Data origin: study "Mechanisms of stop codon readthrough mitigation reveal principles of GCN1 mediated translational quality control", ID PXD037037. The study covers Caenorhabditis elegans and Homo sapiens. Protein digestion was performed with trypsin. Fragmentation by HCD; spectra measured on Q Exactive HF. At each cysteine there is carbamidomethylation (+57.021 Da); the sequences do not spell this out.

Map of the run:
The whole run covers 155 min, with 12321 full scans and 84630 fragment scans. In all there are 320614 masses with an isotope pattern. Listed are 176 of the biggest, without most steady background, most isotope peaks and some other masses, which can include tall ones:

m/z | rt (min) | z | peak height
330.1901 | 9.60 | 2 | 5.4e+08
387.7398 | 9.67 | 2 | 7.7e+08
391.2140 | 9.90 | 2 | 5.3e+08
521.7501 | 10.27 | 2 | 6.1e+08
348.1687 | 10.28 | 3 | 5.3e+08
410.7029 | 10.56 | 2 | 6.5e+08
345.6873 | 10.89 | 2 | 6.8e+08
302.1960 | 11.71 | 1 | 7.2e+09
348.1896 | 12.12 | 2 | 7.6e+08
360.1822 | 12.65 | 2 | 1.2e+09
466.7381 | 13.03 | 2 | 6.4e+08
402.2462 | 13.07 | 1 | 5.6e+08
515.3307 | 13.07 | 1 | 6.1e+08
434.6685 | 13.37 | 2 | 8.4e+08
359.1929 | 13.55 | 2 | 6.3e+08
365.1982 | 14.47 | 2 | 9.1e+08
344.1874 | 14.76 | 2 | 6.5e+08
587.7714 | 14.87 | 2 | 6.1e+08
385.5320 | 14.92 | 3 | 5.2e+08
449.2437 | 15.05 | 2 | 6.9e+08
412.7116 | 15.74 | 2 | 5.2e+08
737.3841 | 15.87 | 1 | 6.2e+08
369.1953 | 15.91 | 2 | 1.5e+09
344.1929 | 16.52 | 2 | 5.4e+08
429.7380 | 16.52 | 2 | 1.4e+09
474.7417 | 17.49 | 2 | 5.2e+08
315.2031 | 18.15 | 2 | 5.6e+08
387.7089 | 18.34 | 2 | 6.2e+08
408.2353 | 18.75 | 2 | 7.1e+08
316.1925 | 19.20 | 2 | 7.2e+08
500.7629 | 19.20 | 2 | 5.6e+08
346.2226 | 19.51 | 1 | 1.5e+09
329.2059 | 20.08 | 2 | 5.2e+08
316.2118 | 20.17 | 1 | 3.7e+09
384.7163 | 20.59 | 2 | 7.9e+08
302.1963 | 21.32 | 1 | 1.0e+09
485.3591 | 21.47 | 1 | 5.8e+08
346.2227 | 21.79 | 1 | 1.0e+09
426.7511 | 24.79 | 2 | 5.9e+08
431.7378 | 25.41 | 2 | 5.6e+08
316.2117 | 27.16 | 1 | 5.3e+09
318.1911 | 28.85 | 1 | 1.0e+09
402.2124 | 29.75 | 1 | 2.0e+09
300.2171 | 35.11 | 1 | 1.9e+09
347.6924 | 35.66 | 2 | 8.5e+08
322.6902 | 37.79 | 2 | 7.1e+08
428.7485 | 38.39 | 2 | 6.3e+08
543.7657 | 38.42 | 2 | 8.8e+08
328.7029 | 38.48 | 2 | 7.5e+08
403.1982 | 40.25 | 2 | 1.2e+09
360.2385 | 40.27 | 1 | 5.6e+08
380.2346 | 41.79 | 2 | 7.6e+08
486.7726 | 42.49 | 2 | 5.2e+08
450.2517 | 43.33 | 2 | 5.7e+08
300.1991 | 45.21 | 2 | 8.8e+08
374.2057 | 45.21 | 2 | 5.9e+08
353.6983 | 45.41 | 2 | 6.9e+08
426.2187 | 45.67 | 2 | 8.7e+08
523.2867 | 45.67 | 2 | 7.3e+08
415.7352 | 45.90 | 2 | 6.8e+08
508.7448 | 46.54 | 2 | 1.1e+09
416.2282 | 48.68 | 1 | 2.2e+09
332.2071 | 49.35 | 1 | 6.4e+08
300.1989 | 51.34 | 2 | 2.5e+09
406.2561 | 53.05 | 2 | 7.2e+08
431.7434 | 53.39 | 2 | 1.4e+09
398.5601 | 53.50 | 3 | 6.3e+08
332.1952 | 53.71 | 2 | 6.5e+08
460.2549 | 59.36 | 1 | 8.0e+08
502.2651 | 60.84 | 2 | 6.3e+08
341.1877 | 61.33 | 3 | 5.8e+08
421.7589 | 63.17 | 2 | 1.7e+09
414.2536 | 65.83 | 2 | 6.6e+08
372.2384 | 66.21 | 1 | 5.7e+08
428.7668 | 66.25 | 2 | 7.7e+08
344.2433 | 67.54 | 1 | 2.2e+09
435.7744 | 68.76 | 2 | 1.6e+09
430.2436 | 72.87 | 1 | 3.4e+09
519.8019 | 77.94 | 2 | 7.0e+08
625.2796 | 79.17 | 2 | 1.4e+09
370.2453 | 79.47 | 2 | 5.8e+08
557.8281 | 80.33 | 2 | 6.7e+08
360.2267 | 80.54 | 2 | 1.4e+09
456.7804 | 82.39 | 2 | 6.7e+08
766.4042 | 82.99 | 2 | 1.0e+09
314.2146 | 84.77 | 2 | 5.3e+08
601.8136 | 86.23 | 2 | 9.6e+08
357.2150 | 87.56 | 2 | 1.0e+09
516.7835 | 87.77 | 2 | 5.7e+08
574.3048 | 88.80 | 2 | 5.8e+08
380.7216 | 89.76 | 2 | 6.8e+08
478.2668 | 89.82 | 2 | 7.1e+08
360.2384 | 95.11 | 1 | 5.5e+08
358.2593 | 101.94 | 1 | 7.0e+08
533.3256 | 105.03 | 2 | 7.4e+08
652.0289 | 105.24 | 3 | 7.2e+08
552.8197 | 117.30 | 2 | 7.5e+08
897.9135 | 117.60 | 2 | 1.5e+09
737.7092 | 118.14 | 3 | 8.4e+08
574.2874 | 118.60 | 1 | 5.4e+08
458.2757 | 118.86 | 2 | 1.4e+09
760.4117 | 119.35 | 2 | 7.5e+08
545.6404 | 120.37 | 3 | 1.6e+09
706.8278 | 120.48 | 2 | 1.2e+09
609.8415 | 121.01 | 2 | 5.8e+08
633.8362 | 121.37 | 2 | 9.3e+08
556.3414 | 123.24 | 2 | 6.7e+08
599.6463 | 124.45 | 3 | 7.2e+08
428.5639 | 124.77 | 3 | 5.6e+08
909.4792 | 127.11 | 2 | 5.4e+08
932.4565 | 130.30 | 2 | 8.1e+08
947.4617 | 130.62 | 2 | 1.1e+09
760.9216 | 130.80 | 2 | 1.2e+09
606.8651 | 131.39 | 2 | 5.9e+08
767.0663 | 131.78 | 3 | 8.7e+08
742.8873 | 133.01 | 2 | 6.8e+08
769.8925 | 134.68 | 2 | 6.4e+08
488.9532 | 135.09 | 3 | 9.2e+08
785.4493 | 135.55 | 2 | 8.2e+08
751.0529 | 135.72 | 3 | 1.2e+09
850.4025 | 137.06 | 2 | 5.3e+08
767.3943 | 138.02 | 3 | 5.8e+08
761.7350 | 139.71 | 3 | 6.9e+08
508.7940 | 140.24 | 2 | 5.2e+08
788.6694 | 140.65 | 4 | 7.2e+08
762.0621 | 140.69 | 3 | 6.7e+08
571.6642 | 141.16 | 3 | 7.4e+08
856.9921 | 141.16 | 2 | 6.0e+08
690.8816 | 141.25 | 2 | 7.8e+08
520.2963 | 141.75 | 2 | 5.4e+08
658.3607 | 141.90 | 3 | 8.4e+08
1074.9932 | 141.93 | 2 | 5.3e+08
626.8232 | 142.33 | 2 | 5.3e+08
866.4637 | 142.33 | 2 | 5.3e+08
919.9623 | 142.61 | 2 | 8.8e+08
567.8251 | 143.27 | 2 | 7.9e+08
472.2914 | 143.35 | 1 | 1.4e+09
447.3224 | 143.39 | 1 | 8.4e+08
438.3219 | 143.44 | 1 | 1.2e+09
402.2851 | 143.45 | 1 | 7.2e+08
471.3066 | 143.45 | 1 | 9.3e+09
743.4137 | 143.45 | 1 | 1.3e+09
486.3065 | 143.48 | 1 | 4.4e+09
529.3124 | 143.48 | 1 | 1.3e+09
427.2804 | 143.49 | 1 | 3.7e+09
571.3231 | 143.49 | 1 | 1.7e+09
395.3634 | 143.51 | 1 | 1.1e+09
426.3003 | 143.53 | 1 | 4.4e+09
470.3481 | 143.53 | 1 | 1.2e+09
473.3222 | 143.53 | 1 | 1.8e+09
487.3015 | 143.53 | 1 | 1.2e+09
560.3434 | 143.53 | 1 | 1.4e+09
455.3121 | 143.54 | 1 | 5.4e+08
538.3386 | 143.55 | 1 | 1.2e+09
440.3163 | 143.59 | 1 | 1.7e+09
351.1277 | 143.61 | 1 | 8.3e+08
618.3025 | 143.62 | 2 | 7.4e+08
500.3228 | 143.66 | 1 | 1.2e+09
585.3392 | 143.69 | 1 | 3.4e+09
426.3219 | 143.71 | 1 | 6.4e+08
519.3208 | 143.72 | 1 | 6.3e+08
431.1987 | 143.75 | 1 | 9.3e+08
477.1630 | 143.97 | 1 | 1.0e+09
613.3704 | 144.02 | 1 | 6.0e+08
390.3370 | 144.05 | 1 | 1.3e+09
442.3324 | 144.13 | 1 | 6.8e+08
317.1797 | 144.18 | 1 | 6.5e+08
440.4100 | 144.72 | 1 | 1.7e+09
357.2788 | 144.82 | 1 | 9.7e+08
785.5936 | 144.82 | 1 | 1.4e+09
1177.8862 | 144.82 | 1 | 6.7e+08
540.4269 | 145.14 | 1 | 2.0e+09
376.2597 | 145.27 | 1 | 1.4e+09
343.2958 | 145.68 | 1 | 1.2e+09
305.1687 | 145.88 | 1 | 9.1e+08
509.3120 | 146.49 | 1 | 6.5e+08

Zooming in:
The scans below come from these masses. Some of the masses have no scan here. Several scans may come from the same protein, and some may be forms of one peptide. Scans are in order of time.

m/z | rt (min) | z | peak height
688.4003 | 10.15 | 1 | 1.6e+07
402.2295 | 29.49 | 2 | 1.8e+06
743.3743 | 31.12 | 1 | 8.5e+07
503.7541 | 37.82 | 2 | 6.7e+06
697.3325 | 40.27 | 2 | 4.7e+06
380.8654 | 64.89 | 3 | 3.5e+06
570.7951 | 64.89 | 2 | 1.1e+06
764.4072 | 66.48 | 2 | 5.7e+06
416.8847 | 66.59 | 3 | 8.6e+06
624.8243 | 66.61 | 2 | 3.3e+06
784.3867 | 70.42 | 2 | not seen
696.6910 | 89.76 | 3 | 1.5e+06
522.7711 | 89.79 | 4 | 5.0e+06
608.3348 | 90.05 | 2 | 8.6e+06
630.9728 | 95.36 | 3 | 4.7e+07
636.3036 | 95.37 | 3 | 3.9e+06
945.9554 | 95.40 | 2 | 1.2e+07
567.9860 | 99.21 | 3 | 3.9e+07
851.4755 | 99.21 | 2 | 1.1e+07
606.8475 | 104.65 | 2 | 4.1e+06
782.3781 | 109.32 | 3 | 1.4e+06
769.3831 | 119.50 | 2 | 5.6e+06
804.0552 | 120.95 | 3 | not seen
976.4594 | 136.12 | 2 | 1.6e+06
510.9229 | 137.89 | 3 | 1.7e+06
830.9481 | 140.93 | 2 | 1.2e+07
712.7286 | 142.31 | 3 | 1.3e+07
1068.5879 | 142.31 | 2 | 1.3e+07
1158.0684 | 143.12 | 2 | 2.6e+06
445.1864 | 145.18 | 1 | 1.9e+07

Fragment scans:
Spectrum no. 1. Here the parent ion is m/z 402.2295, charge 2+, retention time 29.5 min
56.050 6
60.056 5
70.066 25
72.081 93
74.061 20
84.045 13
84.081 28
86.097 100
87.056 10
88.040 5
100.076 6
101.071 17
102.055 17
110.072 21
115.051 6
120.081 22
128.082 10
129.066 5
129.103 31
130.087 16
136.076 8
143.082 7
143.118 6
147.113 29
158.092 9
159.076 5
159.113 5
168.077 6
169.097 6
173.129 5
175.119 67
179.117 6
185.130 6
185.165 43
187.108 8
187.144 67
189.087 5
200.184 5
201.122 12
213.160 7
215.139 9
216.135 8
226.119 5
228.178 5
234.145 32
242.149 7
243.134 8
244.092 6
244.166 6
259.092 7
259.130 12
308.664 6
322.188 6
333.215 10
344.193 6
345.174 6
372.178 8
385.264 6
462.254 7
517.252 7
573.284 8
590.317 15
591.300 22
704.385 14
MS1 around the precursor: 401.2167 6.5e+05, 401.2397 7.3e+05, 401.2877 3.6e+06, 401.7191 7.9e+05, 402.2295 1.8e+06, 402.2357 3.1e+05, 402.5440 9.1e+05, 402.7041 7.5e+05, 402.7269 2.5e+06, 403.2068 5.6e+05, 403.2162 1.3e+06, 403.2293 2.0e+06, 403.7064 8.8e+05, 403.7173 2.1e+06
Proposed sequence: VLEEVSK, 0.99
Labelled peaks: [(86.097, "immonium L/I"), (72.081, "immonium V"), (185.165, "a2"), (234.145, "y2"), (129.103, "y1-H2O"), (147.113, "y1"), (84.081, "immonium K-NH3"), (591.300, "y5"), (102.055, "immonium E"), (130.087, "y1-NH3"), (704.385, "y6"), (84.045, "immonium E-H2O"), (333.215, "y3"), (372.178, "int LEE"), (216.135, "y2-H2O"), (573.284, "y5-H2O"), (213.160, "b2"), (462.254, "y4")]

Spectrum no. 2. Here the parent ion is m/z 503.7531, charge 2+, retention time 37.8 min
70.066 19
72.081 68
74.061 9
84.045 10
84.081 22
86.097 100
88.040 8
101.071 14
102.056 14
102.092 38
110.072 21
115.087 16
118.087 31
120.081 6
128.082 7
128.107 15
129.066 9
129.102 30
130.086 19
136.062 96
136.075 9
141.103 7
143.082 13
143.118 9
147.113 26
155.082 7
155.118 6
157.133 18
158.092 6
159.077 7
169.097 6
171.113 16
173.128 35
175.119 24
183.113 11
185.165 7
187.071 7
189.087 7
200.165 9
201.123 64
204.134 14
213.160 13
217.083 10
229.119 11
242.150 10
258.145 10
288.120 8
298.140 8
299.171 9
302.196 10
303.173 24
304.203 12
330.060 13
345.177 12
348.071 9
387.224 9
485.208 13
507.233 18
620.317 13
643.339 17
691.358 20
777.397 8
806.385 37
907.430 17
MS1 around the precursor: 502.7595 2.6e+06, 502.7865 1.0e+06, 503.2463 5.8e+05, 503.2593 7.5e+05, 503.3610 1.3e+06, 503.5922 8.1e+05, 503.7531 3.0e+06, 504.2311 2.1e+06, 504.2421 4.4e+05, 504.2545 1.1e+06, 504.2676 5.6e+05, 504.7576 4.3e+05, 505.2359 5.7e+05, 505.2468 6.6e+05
Proposed sequence: VTDALCATR, 0.99
Labelled peaks: [(86.097, "immonium L/I"), (72.081, "immonium V"), (201.123, "b2"), (806.385, "y7"), (173.128, "a2"), (175.119, "y1"), (691.358, "y6"), (507.233, "y4"), (907.430, "y8"), (620.317, "y5"), (183.113, "b2-H2O"), (74.061, "immonium T"), (298.140, "b3-H2O"), (88.040, "immonium D"), (288.120, "int TDA"), (158.092, "y1-NH3")]

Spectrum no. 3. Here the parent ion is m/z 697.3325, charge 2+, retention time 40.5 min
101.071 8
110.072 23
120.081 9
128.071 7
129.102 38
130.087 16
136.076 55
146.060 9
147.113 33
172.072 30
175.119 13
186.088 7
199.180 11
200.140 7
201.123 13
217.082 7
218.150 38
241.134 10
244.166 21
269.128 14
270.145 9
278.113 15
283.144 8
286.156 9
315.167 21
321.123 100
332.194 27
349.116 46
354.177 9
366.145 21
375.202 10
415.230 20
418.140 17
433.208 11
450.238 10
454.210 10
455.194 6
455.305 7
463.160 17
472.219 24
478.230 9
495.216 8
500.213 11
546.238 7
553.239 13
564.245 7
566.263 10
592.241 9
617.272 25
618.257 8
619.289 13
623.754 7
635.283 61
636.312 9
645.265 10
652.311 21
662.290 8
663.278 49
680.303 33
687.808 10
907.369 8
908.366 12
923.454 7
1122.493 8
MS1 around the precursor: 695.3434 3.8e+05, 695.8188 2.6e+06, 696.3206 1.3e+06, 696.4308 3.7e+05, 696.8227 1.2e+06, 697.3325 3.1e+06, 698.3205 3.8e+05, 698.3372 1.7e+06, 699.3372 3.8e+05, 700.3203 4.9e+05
Proposed sequence: unknown

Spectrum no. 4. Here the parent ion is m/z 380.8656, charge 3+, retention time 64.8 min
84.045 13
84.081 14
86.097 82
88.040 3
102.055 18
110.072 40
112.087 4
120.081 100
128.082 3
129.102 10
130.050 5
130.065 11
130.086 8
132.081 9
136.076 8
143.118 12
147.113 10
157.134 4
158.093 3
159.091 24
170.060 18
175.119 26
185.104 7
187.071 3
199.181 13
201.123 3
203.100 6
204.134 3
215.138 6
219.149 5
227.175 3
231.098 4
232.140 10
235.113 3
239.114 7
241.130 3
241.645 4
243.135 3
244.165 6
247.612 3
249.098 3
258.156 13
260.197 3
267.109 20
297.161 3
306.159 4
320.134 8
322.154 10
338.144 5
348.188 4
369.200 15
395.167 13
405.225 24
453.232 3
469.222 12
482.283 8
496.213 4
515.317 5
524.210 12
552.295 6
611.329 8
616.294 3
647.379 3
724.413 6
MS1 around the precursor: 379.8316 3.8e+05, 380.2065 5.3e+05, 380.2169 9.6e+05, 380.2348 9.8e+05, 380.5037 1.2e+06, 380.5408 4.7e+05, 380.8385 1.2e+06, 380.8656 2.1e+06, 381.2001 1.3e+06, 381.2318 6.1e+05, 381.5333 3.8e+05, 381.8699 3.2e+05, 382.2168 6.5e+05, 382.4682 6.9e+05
Proposed sequence: WTELEIHGR, 0.99
Labelled peaks: [(86.097, "immonium L/I"), (110.072, "immonium H"), (175.119, "y1"), (159.091, "immonium W"), (102.055, "immonium E"), (369.200, "y3"), (84.045, "immonium E-H2O"), (232.140, "y2"), (611.329, "y5"), (482.283, "y4"), (185.104, "y3(2+)"), (724.413, "y6"), (241.645, "y4(2+)"), (112.087, "immonium R-NH3"), (297.161, "y5-H2O(2+)"), (158.093, "y1-NH3")]

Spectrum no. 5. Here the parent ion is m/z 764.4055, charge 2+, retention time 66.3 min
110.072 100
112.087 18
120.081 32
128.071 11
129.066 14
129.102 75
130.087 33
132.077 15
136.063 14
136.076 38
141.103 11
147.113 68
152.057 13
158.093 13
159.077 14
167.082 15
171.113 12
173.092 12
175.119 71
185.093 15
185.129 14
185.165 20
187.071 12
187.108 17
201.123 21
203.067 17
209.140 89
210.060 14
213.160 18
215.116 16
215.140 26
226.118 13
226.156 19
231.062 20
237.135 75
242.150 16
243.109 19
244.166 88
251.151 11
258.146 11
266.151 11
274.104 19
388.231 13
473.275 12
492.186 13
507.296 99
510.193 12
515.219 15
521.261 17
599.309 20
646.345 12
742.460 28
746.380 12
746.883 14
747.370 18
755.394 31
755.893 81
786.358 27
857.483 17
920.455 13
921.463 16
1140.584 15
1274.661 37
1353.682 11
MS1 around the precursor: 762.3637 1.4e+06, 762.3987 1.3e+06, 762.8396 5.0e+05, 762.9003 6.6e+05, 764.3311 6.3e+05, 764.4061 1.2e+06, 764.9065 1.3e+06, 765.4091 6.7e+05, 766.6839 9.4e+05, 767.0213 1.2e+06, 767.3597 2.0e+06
Proposed sequence: HVYDRDLAAVGVGR, 0.99
Labelled peaks: [(110.072, "immonium H"), (507.296, "y10(2+)"), (209.140, "a2"), (755.893, "precursor-NH3(2+)"), (237.135, "b2"), (175.119, "y1"), (136.076, "immonium Y"), (1274.661, "y12-NH3"), (755.394, "precursor-H2O(2+)"), (742.460, "y8"), (786.358, "b6"), (599.309, "b11(2+)"), (112.087, "immonium R-NH3"), (521.261, "b9(2+)"), (857.483, "y9"), (242.150, "int AAV"), (215.116, "y2-NH3"), (515.219, "b4"), (1140.584, "b10"), (185.129, "int LA"), (158.093, "y1-NH3"), (388.231, "y4"), (646.345, "y12(2+)"), (171.113, "int AV"), (1353.682, "b13")]

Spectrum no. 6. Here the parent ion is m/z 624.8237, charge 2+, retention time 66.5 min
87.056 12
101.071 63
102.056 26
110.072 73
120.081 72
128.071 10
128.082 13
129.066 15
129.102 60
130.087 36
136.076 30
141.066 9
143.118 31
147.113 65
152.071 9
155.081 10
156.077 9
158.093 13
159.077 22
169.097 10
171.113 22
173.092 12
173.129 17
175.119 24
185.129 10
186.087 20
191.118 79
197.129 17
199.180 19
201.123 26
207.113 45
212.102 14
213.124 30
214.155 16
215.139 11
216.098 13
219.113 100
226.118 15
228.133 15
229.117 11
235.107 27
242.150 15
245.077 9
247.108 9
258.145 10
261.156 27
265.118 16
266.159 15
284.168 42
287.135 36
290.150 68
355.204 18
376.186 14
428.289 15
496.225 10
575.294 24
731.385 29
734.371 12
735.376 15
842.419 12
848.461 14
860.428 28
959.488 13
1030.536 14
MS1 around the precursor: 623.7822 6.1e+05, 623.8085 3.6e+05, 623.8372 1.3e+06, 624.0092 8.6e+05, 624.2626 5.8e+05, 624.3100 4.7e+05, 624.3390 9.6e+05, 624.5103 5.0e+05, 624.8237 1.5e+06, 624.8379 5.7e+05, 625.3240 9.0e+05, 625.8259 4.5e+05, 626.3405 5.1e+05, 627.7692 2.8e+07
Proposed sequence: AFAVEGVGYAHK, 0.99
Labelled peaks: [(219.113, "b2"), (191.118, "a2"), (110.072, "immonium H"), (120.081, "immonium F"), (290.150, "b3"), (147.113, "y1"), (129.102, "y1-H2O"), (207.113, "int YA-CO"), (284.168, "y2"), (130.087, "y1-NH3"), (143.118, "int AV-CO"), (136.076, "immonium Y"), (860.428, "y8"), (235.107, "int YA"), (102.056, "immonium E"), (201.123, "int VE-CO"), (575.294, "y5"), (171.113, "int AV"), (355.204, "y3"), (266.159, "y2-H2O"), (1030.536, "y10"), (959.488, "y9"), (842.419, "y8-H2O"), (229.117, "int VE")]

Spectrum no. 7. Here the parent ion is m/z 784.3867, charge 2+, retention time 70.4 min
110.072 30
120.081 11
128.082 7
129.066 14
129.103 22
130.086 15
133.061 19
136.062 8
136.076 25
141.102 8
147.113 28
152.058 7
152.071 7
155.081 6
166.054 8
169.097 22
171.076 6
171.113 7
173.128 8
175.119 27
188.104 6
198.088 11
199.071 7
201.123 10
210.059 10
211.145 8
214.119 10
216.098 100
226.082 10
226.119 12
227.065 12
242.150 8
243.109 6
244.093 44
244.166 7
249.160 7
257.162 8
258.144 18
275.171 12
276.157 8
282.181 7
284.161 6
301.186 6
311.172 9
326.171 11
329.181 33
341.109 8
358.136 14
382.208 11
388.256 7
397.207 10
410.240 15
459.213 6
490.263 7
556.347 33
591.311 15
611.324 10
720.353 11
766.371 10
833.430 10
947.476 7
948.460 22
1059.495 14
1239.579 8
Proposed sequence: TNLYQN[Deamidated]LETNTQK, 0.95
Labelled peaks: [(216.098, "b2"), (244.093, "int QN[Deamidated]"), (329.181, "b3"), (147.113, "y1"), (136.076, "immonium Y"), (129.103, "y1-H2O"), (948.460, "y8"), (258.144, "y2-NH3"), (130.086, "y1-NH3"), (591.311, "y5"), (1059.495, "y9-NH3"), (275.171, "y2"), (198.088, "b2-H2O"), (720.353, "y6"), (833.430, "y7"), (311.172, "b3-H2O"), (257.162, "y2-H2O"), (1239.579, "y10"), (490.263, "y4"), (199.071, "b2-NH3"), (188.104, "a2"), (301.186, "a3")]

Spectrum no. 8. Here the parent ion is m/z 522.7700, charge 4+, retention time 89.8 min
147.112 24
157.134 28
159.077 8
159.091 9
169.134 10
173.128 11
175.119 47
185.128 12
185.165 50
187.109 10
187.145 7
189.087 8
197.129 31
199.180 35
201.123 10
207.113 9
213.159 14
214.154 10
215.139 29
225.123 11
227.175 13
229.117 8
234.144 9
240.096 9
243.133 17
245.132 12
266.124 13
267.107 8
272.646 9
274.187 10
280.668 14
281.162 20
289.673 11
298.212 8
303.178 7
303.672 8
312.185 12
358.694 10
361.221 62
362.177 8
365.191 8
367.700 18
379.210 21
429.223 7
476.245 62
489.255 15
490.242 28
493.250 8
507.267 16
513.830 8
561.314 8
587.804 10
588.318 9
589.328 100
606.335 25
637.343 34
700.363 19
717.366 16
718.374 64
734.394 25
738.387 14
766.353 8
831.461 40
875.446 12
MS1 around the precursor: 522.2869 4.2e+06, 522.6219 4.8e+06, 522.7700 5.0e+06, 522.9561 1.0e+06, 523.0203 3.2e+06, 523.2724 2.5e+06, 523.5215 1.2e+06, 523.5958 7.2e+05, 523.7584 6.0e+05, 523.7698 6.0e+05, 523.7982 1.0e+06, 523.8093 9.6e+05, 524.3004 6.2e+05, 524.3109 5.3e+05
Proposed sequence: IIALEQDMAVEHTPEHVR, 0.90
Labelled peaks: [(175.119, "y1"), (199.180, "a2"), (637.343, "y5"), (738.387, "y6"), (227.175, "b2"), (875.446, "y7"), (274.187, "y2"), (587.804, "y10(2+)"), (298.212, "b3"), (766.353, "y13-NH3(2+)"), (429.223, "y7-H2O(2+)")]

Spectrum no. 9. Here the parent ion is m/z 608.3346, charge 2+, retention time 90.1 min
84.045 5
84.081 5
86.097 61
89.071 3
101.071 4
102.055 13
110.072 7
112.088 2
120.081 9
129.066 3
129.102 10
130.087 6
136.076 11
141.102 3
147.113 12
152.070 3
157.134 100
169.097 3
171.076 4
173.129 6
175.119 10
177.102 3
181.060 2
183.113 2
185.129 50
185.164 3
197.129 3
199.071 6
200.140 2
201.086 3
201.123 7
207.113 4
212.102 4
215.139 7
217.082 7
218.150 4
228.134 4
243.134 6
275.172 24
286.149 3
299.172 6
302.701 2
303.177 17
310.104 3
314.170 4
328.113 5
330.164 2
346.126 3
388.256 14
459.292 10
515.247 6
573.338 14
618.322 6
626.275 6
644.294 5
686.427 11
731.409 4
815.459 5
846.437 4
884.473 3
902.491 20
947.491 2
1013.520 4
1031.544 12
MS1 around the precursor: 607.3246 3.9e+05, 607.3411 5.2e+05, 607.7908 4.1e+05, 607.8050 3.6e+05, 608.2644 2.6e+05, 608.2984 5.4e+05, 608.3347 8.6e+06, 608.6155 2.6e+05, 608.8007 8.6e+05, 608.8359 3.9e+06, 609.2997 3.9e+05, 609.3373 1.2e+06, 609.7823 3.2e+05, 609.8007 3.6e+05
Proposed sequence: ALESELNAIGAK, 0.99
Labelled peaks: [(157.134, "a2"), (86.097, "immonium L/I"), (185.129, "b2"), (275.172, "y3"), (902.491, "y9"), (573.338, "y6"), (388.256, "y4"), (102.055, "immonium E"), (1031.544, "y10"), (147.113, "y1"), (686.427, "y7"), (129.102, "y1-H2O"), (459.292, "y5"), (201.123, "y2-NH3"), (217.082, "int ES"), (215.139, "int LE-CO"), (130.087, "y1-NH3"), (199.071, "int ES-H2O"), (299.172, "int LNA"), (243.134, "int LE"), (328.113, "int ESE-H2O"), (84.081, "immonium K-NH3"), (815.459, "y8"), (84.045, "immonium E-H2O"), (1013.520, "y10-H2O"), (314.170, "b3"), (228.134, "int LN"), (101.071, "int GA-CO"), (218.150, "y2"), (129.066, "int GA"), (346.126, "int ESE"), (884.473, "y9-H2O"), (330.164, "int LES"), (200.140, "y2-H2O")]

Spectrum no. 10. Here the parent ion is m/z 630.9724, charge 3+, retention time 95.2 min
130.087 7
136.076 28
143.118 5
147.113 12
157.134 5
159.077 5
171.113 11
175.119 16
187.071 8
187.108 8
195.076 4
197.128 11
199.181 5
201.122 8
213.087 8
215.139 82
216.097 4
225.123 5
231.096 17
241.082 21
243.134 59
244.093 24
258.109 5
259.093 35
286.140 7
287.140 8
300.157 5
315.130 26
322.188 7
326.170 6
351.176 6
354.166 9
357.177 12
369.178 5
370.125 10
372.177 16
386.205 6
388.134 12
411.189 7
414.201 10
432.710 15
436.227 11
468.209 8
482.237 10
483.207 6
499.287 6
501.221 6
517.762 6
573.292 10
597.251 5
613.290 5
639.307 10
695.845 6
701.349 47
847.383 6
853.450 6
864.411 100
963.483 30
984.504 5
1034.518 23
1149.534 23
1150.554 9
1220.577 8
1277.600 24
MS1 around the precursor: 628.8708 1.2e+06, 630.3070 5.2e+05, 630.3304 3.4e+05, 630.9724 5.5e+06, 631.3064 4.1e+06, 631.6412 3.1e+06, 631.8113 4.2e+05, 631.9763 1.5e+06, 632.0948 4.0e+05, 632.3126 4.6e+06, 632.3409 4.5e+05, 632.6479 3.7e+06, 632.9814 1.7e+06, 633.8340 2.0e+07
Proposed sequence: IEEELGADAVYAGHNFR, 0.99
Labelled peaks: [(864.411, "y7"), (215.139, "a2"), (243.134, "b2"), (701.349, "y6"), (259.093, "int EE"), (963.483, "y8"), (136.076, "immonium Y"), (315.130, "int GADA"), (244.093, "int GAD"), (1277.600, "y12"), (1034.518, "y9"), (1149.534, "y10"), (241.082, "int EE-H2O"), (231.096, "int EE-CO"), (175.119, "y1"), (372.177, "b3"), (432.710, "y7(2+)"), (388.134, "int EEE"), (357.177, "int LGAD"), (436.227, "y3"), (171.113, "int LG"), (370.125, "int EEE-H2O"), (639.307, "y12(2+)"), (573.292, "y4"), (482.237, "y8(2+)"), (354.166, "b3-H2O"), (1220.577, "y11"), (187.071, "int AD"), (322.188, "y2"), (286.140, "int DAV"), (483.207, "b4-H2O"), (501.221, "b4"), (517.762, "y9(2+)"), (695.845, "y13(2+)"), (847.383, "y7-NH3"), (351.176, "y6(2+)"), (613.290, "y5-NH3"), (258.109, "int ADA"), (143.118, "int LG-CO"), (159.077, "int AD-CO"), (225.123, "b2-H2O"), (300.157, "int ELG")]

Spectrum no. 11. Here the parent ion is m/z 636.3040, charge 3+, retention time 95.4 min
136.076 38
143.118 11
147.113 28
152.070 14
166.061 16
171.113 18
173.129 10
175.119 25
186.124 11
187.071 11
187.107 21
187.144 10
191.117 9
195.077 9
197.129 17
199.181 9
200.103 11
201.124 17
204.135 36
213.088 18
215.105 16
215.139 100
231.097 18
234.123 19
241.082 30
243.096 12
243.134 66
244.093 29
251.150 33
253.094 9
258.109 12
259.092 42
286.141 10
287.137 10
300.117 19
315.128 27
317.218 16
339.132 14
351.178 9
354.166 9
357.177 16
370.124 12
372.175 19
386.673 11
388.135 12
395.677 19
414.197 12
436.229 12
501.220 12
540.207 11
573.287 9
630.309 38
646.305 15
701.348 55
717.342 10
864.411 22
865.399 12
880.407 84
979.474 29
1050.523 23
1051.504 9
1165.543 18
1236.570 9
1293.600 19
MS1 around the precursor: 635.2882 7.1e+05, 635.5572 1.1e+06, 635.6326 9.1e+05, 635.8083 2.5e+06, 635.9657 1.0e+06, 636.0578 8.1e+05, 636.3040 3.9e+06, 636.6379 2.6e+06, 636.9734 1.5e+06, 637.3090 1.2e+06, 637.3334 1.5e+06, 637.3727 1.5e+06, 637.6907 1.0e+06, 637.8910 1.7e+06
Proposed sequence: no reliable match

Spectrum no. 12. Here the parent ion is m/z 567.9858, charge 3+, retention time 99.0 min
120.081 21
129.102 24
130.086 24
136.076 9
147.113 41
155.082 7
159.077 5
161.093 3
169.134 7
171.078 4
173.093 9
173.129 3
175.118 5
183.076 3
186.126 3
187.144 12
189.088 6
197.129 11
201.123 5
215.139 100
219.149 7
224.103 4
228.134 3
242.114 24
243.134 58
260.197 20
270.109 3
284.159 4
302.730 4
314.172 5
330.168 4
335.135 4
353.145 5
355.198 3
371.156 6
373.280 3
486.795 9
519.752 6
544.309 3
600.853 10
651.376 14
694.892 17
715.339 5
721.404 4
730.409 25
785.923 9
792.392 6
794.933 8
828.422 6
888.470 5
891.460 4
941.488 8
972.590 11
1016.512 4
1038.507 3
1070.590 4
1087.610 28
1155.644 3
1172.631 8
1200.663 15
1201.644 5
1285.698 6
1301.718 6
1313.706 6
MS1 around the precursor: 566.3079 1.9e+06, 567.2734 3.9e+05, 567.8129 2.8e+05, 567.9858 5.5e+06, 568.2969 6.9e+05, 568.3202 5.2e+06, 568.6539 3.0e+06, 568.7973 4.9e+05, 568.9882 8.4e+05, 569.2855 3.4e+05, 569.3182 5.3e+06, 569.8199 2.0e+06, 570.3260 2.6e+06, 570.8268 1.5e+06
Proposed sequence: LEASTIDTERVNLLK, 0.99
Labelled peaks: [(215.139, "a2"), (243.134, "b2"), (147.113, "y1"), (1087.610, "y9"), (730.409, "y13(2+)"), (129.102, "y1-H2O"), (130.086, "y1-NH3"), (260.197, "y2"), (694.892, "y12(2+)"), (651.376, "y11(2+)"), (187.144, "y3(2+)"), (972.590, "y8"), (600.853, "y10(2+)"), (785.923, "y14-H2O(2+)"), (486.795, "y8(2+)"), (794.933, "y14(2+)"), (189.088, "int ST"), (314.172, "b3"), (159.077, "int AS"), (330.168, "int TID"), (721.404, "y13-H2O(2+)"), (171.078, "int ST-H2O"), (1070.590, "y9-NH3"), (228.134, "int NL"), (373.280, "y3"), (161.093, "int ST-CO"), (544.309, "y9(2+)")]

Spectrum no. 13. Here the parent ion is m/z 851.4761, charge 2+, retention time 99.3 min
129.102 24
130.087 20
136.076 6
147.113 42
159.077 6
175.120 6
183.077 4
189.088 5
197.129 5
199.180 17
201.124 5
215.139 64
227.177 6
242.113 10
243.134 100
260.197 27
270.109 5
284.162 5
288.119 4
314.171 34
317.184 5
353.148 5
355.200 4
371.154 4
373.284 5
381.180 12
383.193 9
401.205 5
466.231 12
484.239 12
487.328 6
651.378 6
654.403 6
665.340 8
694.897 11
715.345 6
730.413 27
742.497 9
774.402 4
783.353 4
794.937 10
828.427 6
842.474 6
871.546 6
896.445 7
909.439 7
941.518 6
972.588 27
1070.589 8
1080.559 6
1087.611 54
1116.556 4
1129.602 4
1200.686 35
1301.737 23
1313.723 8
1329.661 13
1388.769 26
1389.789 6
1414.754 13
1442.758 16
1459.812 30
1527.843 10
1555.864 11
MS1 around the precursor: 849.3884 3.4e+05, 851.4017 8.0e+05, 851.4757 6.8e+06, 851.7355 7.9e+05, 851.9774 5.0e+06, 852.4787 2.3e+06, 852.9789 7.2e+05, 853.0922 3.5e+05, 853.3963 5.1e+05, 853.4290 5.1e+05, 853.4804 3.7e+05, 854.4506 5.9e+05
Same neutral mass as scan 12, in a different charge state and at about the same time. The peaks in common include that scan's y2, y3, y8, y9, y11(2+), y12(2+), y13(2+) and y14(2+).
Proposed sequence: LEASTIDTERVNLLK, 0.99
Labelled peaks: [(243.134, "b2"), (215.139, "a2"), (1087.611, "y9"), (147.113, "y1"), (1200.686, "y10"), (314.171, "b3"), (1459.812, "y13"), (730.413, "y13(2+)"), (972.588, "y8"), (260.197, "y2"), (1388.769, "y12"), (129.102, "y1-H2O"), (1301.737, "y11"), (130.087, "y1-NH3"), (199.180, "int LL-CO"), (1442.758, "b13"), (1329.661, "b12"), (1414.754, "a13"), (484.239, "b5-H2O"), (694.897, "y12(2+)"), (794.937, "y14(2+)"), (742.497, "y6"), (383.193, "b4-H2O"), (665.340, "b12(2+)"), (1070.589, "y9-NH3"), (227.177, "int LL"), (842.474, "precursor-H2O(2+)"), (651.378, "y11(2+)"), (487.328, "y4"), (871.546, "y7"), (159.077, "int AS"), (189.088, "int ST"), (401.205, "b4"), (270.109, "int EAS-H2O"), (373.284, "y3"), (288.119, "int EAS"), (1116.556, "b10")]

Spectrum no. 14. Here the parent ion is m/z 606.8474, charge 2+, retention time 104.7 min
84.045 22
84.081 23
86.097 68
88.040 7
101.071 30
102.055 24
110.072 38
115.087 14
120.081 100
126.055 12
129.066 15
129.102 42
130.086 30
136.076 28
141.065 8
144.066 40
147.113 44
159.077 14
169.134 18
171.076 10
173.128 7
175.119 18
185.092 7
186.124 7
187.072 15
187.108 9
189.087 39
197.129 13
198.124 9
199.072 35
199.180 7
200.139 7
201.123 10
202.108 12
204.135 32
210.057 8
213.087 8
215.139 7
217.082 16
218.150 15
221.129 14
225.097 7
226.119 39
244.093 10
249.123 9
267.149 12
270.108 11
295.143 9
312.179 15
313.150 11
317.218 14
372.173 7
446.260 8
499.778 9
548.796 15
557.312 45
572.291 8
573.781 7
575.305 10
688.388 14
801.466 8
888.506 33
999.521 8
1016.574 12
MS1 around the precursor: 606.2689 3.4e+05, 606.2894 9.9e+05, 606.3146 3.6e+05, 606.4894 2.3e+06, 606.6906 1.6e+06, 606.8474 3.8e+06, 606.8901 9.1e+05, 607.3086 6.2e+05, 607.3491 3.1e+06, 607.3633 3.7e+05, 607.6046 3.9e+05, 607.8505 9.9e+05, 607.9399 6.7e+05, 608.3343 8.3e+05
Proposed sequence: VPQSIIEEIGK, 0.99
Labelled peaks: [(86.097, "immonium L/I"), (557.312, "y10(2+)"), (147.113, "y1"), (129.102, "y1-H2O"), (888.506, "y8"), (204.135, "y2"), (130.086, "y1-NH3"), (101.071, "immonium Q"), (102.055, "immonium E"), (84.081, "immonium K-NH3"), (84.045, "immonium E-H2O"), (169.134, "a2"), (548.796, "y10-NH3(2+)"), (317.218, "y3"), (688.388, "y6"), (197.129, "b2"), (313.150, "int PQS"), (575.305, "y5"), (187.108, "y2-NH3"), (295.143, "int PQS-H2O"), (499.778, "y9-H2O(2+)"), (801.466, "y7"), (446.260, "y4"), (186.124, "y2-H2O")]

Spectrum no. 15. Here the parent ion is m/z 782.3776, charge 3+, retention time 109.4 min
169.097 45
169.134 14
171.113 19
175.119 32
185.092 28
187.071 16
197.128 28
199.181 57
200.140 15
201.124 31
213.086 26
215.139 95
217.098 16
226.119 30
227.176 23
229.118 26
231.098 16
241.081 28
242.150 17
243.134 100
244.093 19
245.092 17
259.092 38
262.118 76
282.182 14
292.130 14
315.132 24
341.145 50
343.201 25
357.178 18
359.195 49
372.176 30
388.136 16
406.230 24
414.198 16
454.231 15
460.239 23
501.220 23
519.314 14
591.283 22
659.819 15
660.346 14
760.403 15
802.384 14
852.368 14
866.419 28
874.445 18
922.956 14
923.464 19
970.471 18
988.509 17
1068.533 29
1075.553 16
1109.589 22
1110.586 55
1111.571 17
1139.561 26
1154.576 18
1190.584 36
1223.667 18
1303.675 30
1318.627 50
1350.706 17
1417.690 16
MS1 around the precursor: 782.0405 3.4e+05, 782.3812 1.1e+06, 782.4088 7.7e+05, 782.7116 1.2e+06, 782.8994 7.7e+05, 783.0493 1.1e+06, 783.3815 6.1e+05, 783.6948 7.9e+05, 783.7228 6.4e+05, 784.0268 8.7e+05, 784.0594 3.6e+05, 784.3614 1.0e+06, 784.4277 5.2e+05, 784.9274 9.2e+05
Proposed sequence: no confident match

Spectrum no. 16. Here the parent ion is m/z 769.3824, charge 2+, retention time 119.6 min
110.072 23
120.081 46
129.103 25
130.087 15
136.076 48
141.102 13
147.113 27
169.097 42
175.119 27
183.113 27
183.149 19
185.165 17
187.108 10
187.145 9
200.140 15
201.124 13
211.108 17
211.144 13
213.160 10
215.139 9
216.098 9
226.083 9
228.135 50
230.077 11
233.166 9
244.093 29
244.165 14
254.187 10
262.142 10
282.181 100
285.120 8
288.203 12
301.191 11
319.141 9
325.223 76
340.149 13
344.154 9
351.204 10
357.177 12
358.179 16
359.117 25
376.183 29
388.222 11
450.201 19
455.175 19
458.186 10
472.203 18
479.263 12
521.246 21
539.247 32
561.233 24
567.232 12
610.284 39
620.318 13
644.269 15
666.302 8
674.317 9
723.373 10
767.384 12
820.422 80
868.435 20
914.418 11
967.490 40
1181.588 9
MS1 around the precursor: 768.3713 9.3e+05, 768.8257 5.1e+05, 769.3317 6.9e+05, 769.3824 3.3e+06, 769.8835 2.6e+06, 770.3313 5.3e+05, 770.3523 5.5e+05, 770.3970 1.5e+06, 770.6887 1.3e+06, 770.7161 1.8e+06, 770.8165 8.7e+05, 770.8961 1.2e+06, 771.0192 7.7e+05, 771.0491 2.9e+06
Proposed sequence: LNEDVFPIAYNDK, 0.99
Labelled peaks: [(282.181, "int PIA"), (820.422, "y7"), (228.135, "b2"), (136.076, "immonium Y"), (120.081, "immonium F"), (967.490, "y8"), (610.284, "y5"), (539.247, "y4"), (244.093, "int NE"), (376.183, "y3"), (147.113, "y1"), (129.103, "y1-H2O"), (455.175, "b4-NH3"), (183.149, "int PI-CO"), (472.203, "b4"), (211.108, "b2-NH3"), (200.140, "a2"), (130.087, "y1-NH3"), (340.149, "b3-NH3"), (211.144, "int PI"), (357.177, "b3"), (230.077, "int ND"), (262.142, "y2"), (723.373, "y6"), (458.186, "int NEDV"), (216.098, "int NE-CO"), (226.083, "int NE-H2O"), (674.317, "int PIAYND"), (1181.588, "y10")]

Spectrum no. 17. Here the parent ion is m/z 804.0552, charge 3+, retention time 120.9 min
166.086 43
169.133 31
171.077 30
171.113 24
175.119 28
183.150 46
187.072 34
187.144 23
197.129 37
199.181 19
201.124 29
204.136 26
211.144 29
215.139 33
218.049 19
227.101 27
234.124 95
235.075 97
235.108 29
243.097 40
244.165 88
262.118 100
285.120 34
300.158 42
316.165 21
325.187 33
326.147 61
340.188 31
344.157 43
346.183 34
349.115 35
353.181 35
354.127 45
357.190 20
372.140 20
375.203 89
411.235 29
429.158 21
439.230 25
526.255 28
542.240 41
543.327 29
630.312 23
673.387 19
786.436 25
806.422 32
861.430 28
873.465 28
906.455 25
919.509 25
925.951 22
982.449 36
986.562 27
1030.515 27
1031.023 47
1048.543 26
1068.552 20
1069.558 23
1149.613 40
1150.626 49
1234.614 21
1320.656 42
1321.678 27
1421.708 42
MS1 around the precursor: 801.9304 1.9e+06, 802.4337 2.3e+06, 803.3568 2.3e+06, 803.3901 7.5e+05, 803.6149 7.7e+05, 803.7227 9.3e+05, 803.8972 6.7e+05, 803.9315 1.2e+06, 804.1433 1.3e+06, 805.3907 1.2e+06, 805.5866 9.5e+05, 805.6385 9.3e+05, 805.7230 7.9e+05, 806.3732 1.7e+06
Proposed sequence: SM[Oxidation]NPIEADITSGQELCTELRK via the M+2 peak, 0.90
Labelled peaks: [(235.075, "b2"), (1031.023, "y18(2+) isotope"), (1421.708, "y12"), (1320.656, "y11"), (349.115, "b3"), (285.120, "b3-CH4SO"), (806.422, "y6"), (171.077, "b2-CH4SO"), (1030.515, "y18(2+)"), (1048.543, "y8"), (919.509, "y7")]

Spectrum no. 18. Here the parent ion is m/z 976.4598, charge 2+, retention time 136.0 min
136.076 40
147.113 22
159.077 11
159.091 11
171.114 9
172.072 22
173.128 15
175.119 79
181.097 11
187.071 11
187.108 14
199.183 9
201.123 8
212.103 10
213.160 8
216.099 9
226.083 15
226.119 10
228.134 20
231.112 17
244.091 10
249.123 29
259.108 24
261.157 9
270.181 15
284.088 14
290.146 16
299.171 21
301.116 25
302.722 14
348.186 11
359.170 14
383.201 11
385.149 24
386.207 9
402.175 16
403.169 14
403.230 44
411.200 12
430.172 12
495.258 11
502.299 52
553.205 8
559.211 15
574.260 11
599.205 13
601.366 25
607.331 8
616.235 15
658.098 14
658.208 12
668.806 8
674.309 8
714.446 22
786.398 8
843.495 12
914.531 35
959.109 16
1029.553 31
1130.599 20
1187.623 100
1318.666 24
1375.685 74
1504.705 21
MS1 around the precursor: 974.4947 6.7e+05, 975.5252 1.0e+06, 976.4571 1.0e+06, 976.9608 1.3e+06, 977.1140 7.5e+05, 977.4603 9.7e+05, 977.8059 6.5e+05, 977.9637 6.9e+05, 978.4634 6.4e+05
Proposed sequence: EFGNEGMGTDAELVVLDR, 0.99
Labelled peaks: [(1187.623, "y11"), (175.119, "y1"), (1375.685, "y13"), (502.299, "y4"), (403.230, "y3"), (914.531, "y8"), (1029.553, "y9"), (249.123, "a2"), (301.116, "int GNE"), (601.366, "y5"), (259.108, "b2-H2O"), (1318.666, "y12"), (172.072, "int GN"), (714.446, "y6"), (1130.599, "y10"), (290.146, "y2"), (616.235, "b6-H2O"), (226.083, "int NE-H2O"), (559.211, "b5-H2O"), (843.495, "y7"), (430.172, "b4-H2O"), (159.077, "int GT"), (187.071, "int EG"), (244.091, "int NE"), (216.099, "int NE-CO"), (386.207, "y3-NH3"), (213.160, "int LV")]

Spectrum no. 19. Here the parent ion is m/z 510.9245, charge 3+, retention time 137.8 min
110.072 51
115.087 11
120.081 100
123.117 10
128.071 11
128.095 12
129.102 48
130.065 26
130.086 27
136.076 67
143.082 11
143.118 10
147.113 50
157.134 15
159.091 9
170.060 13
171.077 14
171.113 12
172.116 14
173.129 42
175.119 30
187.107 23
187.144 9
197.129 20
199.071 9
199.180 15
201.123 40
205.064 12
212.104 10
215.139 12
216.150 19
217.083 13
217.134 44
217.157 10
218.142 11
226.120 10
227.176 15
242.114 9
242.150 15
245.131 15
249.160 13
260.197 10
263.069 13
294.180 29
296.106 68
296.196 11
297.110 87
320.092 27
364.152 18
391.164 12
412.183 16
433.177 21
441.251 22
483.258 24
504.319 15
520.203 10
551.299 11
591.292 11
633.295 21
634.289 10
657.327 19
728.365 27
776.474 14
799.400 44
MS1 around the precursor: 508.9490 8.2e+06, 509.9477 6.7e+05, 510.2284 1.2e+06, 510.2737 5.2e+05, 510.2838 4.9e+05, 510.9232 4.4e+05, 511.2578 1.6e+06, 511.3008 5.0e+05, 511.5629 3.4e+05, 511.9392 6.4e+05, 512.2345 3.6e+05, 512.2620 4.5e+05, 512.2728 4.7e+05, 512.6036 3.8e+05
Proposed sequence: ISIGM[Oxidation]DVAASEFFK, 0.99
Labelled peaks: [(120.081, "immonium F"), (147.113, "y1"), (129.102, "y1-H2O"), (799.400, "y7"), (173.129, "a2"), (201.123, "b2"), (294.180, "y2"), (320.092, "int GM[Oxidation]D"), (130.086, "y1-NH3"), (728.365, "y6"), (441.251, "y3"), (633.295, "b6"), (433.177, "int IGM[Oxidation]D"), (657.327, "y5"), (364.152, "int SEF"), (242.150, "int VAA"), (296.196, "b3-H2O")]

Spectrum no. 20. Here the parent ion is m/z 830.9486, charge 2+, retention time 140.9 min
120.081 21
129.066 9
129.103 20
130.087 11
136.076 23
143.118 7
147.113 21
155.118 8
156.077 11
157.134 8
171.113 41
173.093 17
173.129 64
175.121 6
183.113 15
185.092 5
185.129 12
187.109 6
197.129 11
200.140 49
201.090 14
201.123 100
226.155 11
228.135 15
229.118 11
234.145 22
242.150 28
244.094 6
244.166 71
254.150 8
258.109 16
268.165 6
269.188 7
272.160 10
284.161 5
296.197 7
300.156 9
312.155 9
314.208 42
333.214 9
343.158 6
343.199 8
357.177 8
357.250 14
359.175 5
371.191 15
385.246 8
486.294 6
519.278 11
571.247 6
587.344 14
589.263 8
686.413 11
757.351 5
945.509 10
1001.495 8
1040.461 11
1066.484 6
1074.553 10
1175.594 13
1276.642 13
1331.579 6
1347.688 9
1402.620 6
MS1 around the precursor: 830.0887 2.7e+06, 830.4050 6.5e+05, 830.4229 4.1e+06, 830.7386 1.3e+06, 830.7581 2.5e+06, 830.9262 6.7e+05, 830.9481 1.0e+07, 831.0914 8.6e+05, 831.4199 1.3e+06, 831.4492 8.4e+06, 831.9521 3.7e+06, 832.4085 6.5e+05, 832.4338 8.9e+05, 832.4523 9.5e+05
Proposed sequence: SLLATTECVVTEIPK, 0.99
Labelled peaks: [(201.123, "b2"), (244.166, "y2"), (173.129, "a2"), (314.208, "b3"), (147.113, "y1"), (129.103, "y1-H2O"), (173.093, "int AT"), (183.113, "b2-H2O"), (587.344, "b6"), (357.250, "y3"), (1175.594, "b11"), (1276.642, "y11"), (185.129, "int LA"), (130.087, "y1-NH3"), (226.155, "y2-H2O"), (686.413, "y6"), (945.509, "y8"), (1074.553, "b10"), (1347.688, "y12"), (385.246, "b4"), (157.134, "int LA-CO"), (296.197, "b3-H2O"), (486.294, "b5"), (359.175, "int CVV")]

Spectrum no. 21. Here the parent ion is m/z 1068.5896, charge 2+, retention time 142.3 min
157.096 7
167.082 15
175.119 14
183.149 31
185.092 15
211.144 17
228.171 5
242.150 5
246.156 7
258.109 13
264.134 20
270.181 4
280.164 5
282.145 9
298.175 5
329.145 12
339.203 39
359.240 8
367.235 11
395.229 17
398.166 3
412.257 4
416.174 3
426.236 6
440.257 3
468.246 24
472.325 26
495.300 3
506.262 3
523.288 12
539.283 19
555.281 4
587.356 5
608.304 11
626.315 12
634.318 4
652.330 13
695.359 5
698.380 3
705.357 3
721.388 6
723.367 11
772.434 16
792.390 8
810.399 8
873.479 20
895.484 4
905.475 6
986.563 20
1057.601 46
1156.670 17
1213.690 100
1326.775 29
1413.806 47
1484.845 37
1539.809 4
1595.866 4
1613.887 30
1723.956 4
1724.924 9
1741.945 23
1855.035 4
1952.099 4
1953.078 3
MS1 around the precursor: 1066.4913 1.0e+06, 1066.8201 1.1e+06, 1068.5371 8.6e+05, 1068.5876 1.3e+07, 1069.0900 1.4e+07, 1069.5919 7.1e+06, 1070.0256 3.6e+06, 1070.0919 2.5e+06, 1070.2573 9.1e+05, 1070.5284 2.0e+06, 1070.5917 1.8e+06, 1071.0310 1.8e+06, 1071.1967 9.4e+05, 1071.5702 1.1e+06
Proposed sequence: PSPIQEASIGVALTGQDILAR, 0.99
Labelled peaks: [(1213.690, "y12"), (1413.806, "y14"), (1057.601, "y10"), (339.203, "int PIQ"), (1484.845, "y15"), (183.149, "int PI-CO"), (1613.887, "y16"), (1326.775, "y13"), (472.325, "y4"), (468.246, "int PIQE"), (1741.945, "y17"), (264.134, "b3-H2O"), (873.479, "y8"), (986.563, "y9"), (539.283, "int PIQEA"), (211.144, "int PI"), (1156.670, "y11"), (395.229, "b4"), (772.434, "y7"), (185.092, "b2"), (167.082, "b2-H2O"), (175.119, "y1"), (258.109, "int QE"), (652.330, "b6"), (329.145, "int QEA"), (523.288, "b5"), (626.315, "int PIQEAS"), (367.235, "a4"), (723.367, "b7"), (1724.924, "y17-NH3"), (282.145, "b3"), (810.399, "b8"), (792.390, "b8-H2O"), (359.240, "y3"), (157.096, "a2"), (246.156, "y2"), (426.236, "int SPIQ"), (905.475, "b9-H2O"), (280.164, "int SPI-H2O"), (587.356, "y5"), (242.150, "int IQ"), (298.175, "int SPI"), (1855.035, "y18"), (1595.866, "y16-H2O"), (634.318, "b6-H2O"), (270.181, "int IGV"), (1952.099, "y19"), (705.357, "b7-H2O"), (698.380, "y6-NH3"), (506.262, "b5-NH3")]

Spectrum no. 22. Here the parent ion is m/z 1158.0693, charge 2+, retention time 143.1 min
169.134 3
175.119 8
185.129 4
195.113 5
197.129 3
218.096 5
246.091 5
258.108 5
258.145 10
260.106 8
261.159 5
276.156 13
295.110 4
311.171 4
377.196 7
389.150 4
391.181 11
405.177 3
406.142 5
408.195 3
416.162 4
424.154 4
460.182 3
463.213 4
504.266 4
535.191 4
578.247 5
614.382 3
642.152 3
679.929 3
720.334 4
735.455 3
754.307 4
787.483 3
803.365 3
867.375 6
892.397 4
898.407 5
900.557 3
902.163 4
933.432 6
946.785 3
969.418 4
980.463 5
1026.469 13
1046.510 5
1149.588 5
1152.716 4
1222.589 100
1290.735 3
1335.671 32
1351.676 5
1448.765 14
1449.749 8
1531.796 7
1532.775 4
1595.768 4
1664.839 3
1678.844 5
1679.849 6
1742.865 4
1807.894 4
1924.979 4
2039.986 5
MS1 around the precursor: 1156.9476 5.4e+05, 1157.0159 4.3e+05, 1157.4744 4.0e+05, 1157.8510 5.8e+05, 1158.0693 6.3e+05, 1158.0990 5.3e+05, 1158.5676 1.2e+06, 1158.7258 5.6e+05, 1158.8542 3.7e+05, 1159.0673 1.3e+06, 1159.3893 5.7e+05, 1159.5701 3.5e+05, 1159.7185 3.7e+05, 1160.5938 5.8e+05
Proposed sequence: LAMQEFM[Oxidation]ILPVGASSFAEAMR, 0.99
Labelled peaks: [(1222.589, "y12"), (1335.671, "y13"), (1448.765, "y14"), (1026.469, "y10"), (175.119, "y1"), (260.106, "int MQ"), (1531.796, "y15-CH4SO"), (377.196, "y3"), (867.375, "b7"), (898.407, "y8"), (406.142, "int EFM[Oxidation]-H2O"), (258.108, "int QE"), (980.463, "b8"), (1807.894, "y17-CH4SO"), (720.334, "b6"), (1742.865, "y16"), (424.154, "int EFM[Oxidation]"), (295.110, "int FM[Oxidation]"), (185.129, "b2"), (389.150, "int MQE"), (169.134, "int PV-CO"), (408.195, "int FM[Oxidation]I"), (405.177, "int QEF"), (197.129, "int PV")]

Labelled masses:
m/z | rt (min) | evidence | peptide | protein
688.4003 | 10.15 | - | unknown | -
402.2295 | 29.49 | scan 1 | VLEEVSK | ccr-4
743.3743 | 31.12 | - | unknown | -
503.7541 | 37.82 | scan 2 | VTDALCATR | hsp-60
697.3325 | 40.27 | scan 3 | unknown | -
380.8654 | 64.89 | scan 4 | WTELEIHGR | ccr-4
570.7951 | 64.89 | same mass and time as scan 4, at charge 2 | WTELEIHGR | ccr-4
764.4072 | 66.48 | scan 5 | HVYDRDLAAVGVGR | ucr-1
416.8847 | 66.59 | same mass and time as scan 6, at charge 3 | AFAVEGVGYAHK | ucr-1
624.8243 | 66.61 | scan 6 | AFAVEGVGYAHK | ucr-1
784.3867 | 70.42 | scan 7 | TNLYQN[Deamidated]LETNTQK | ucr-1
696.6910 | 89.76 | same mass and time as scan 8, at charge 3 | IIALEQDMAVEHTPEHVR | uncp-18
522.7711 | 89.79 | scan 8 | IIALEQDMAVEHTPEHVR | uncp-18
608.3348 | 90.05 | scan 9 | ALESELNAIGAK | ucr-1
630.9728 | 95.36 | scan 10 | IEEELGADAVYAGHNFR | enol-1
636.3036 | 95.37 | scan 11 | unknown | -
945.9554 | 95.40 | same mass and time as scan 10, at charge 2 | IEEELGADAVYAGHNFR | enol-1
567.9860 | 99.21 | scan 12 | LEASTIDTERVNLLK | ucr-1
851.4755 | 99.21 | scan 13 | LEASTIDTERVNLLK | ucr-1
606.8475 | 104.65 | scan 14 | VPQSIIEEIGK | miga-1
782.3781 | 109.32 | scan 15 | unknown | -
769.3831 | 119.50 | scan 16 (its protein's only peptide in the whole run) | LNEDVFPIAYNDK | N-terminal methionine N(alpha)-acetyltransferase NatE (Q20220) (rests on one peptide)
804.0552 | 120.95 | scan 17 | SM[Oxidation]NPIEADITSGQELCTELRK via the M+2 peak | miga-1
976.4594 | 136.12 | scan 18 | EFGNEGMGTDAELVVLDR | uncp-18
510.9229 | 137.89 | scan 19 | ISIGM[Oxidation]DVAASEFFK | enol-1
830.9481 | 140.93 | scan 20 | SLLATTECVVTEIPK | hsp-60
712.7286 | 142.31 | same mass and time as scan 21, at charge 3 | PSPIQEASIGVALTGQDILAR | cgh-1
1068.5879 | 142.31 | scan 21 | PSPIQEASIGVALTGQDILAR | cgh-1
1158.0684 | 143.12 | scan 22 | LAMQEFM[Oxidation]ILPVGASSFAEAMR | enol-1
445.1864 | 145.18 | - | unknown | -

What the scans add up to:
- Scans 1 and 4: 2 peptides of poly(A)-specific ribonuclease (ccr-4, Q9U1P4). These scans cover residues 74-82 and 429-435 of its 613 residues.
- Scans 2 and 20: 2 peptides of Chaperonin homolog Hsp-60, mitochondrial (hsp-60, P50140). These scans cover residues 412-420 and 529-543 of its 568 residues.
- Scans 5, 6, 7, 9, 12 and 13: 5 peptides of Cytochrome b-c1 complex subunit 1, mitochondrial (ucr-1, P98080). These scans cover residues 98-109, 146-160, 276-287, 388-400 and 439-452 of its 471 residues.
- Scans 8 and 18: 2 peptides of Syntaxin-binding protein 1 (uncp-18, O44412). These scans cover residues 202-219 and 347-364 of its 562 residues.
- Scans 10, 19 and 22: 3 peptides of Enolase (enol-1, Q27527). These scans cover residues 163-183, 240-253 and 414-430 of its 434 residues.
- Scans 14 and 17: 2 peptides of MItoGuArdin homolog (miga-1, Q21096). These scans cover residues 52-62 and 106-126 of its 499 residues.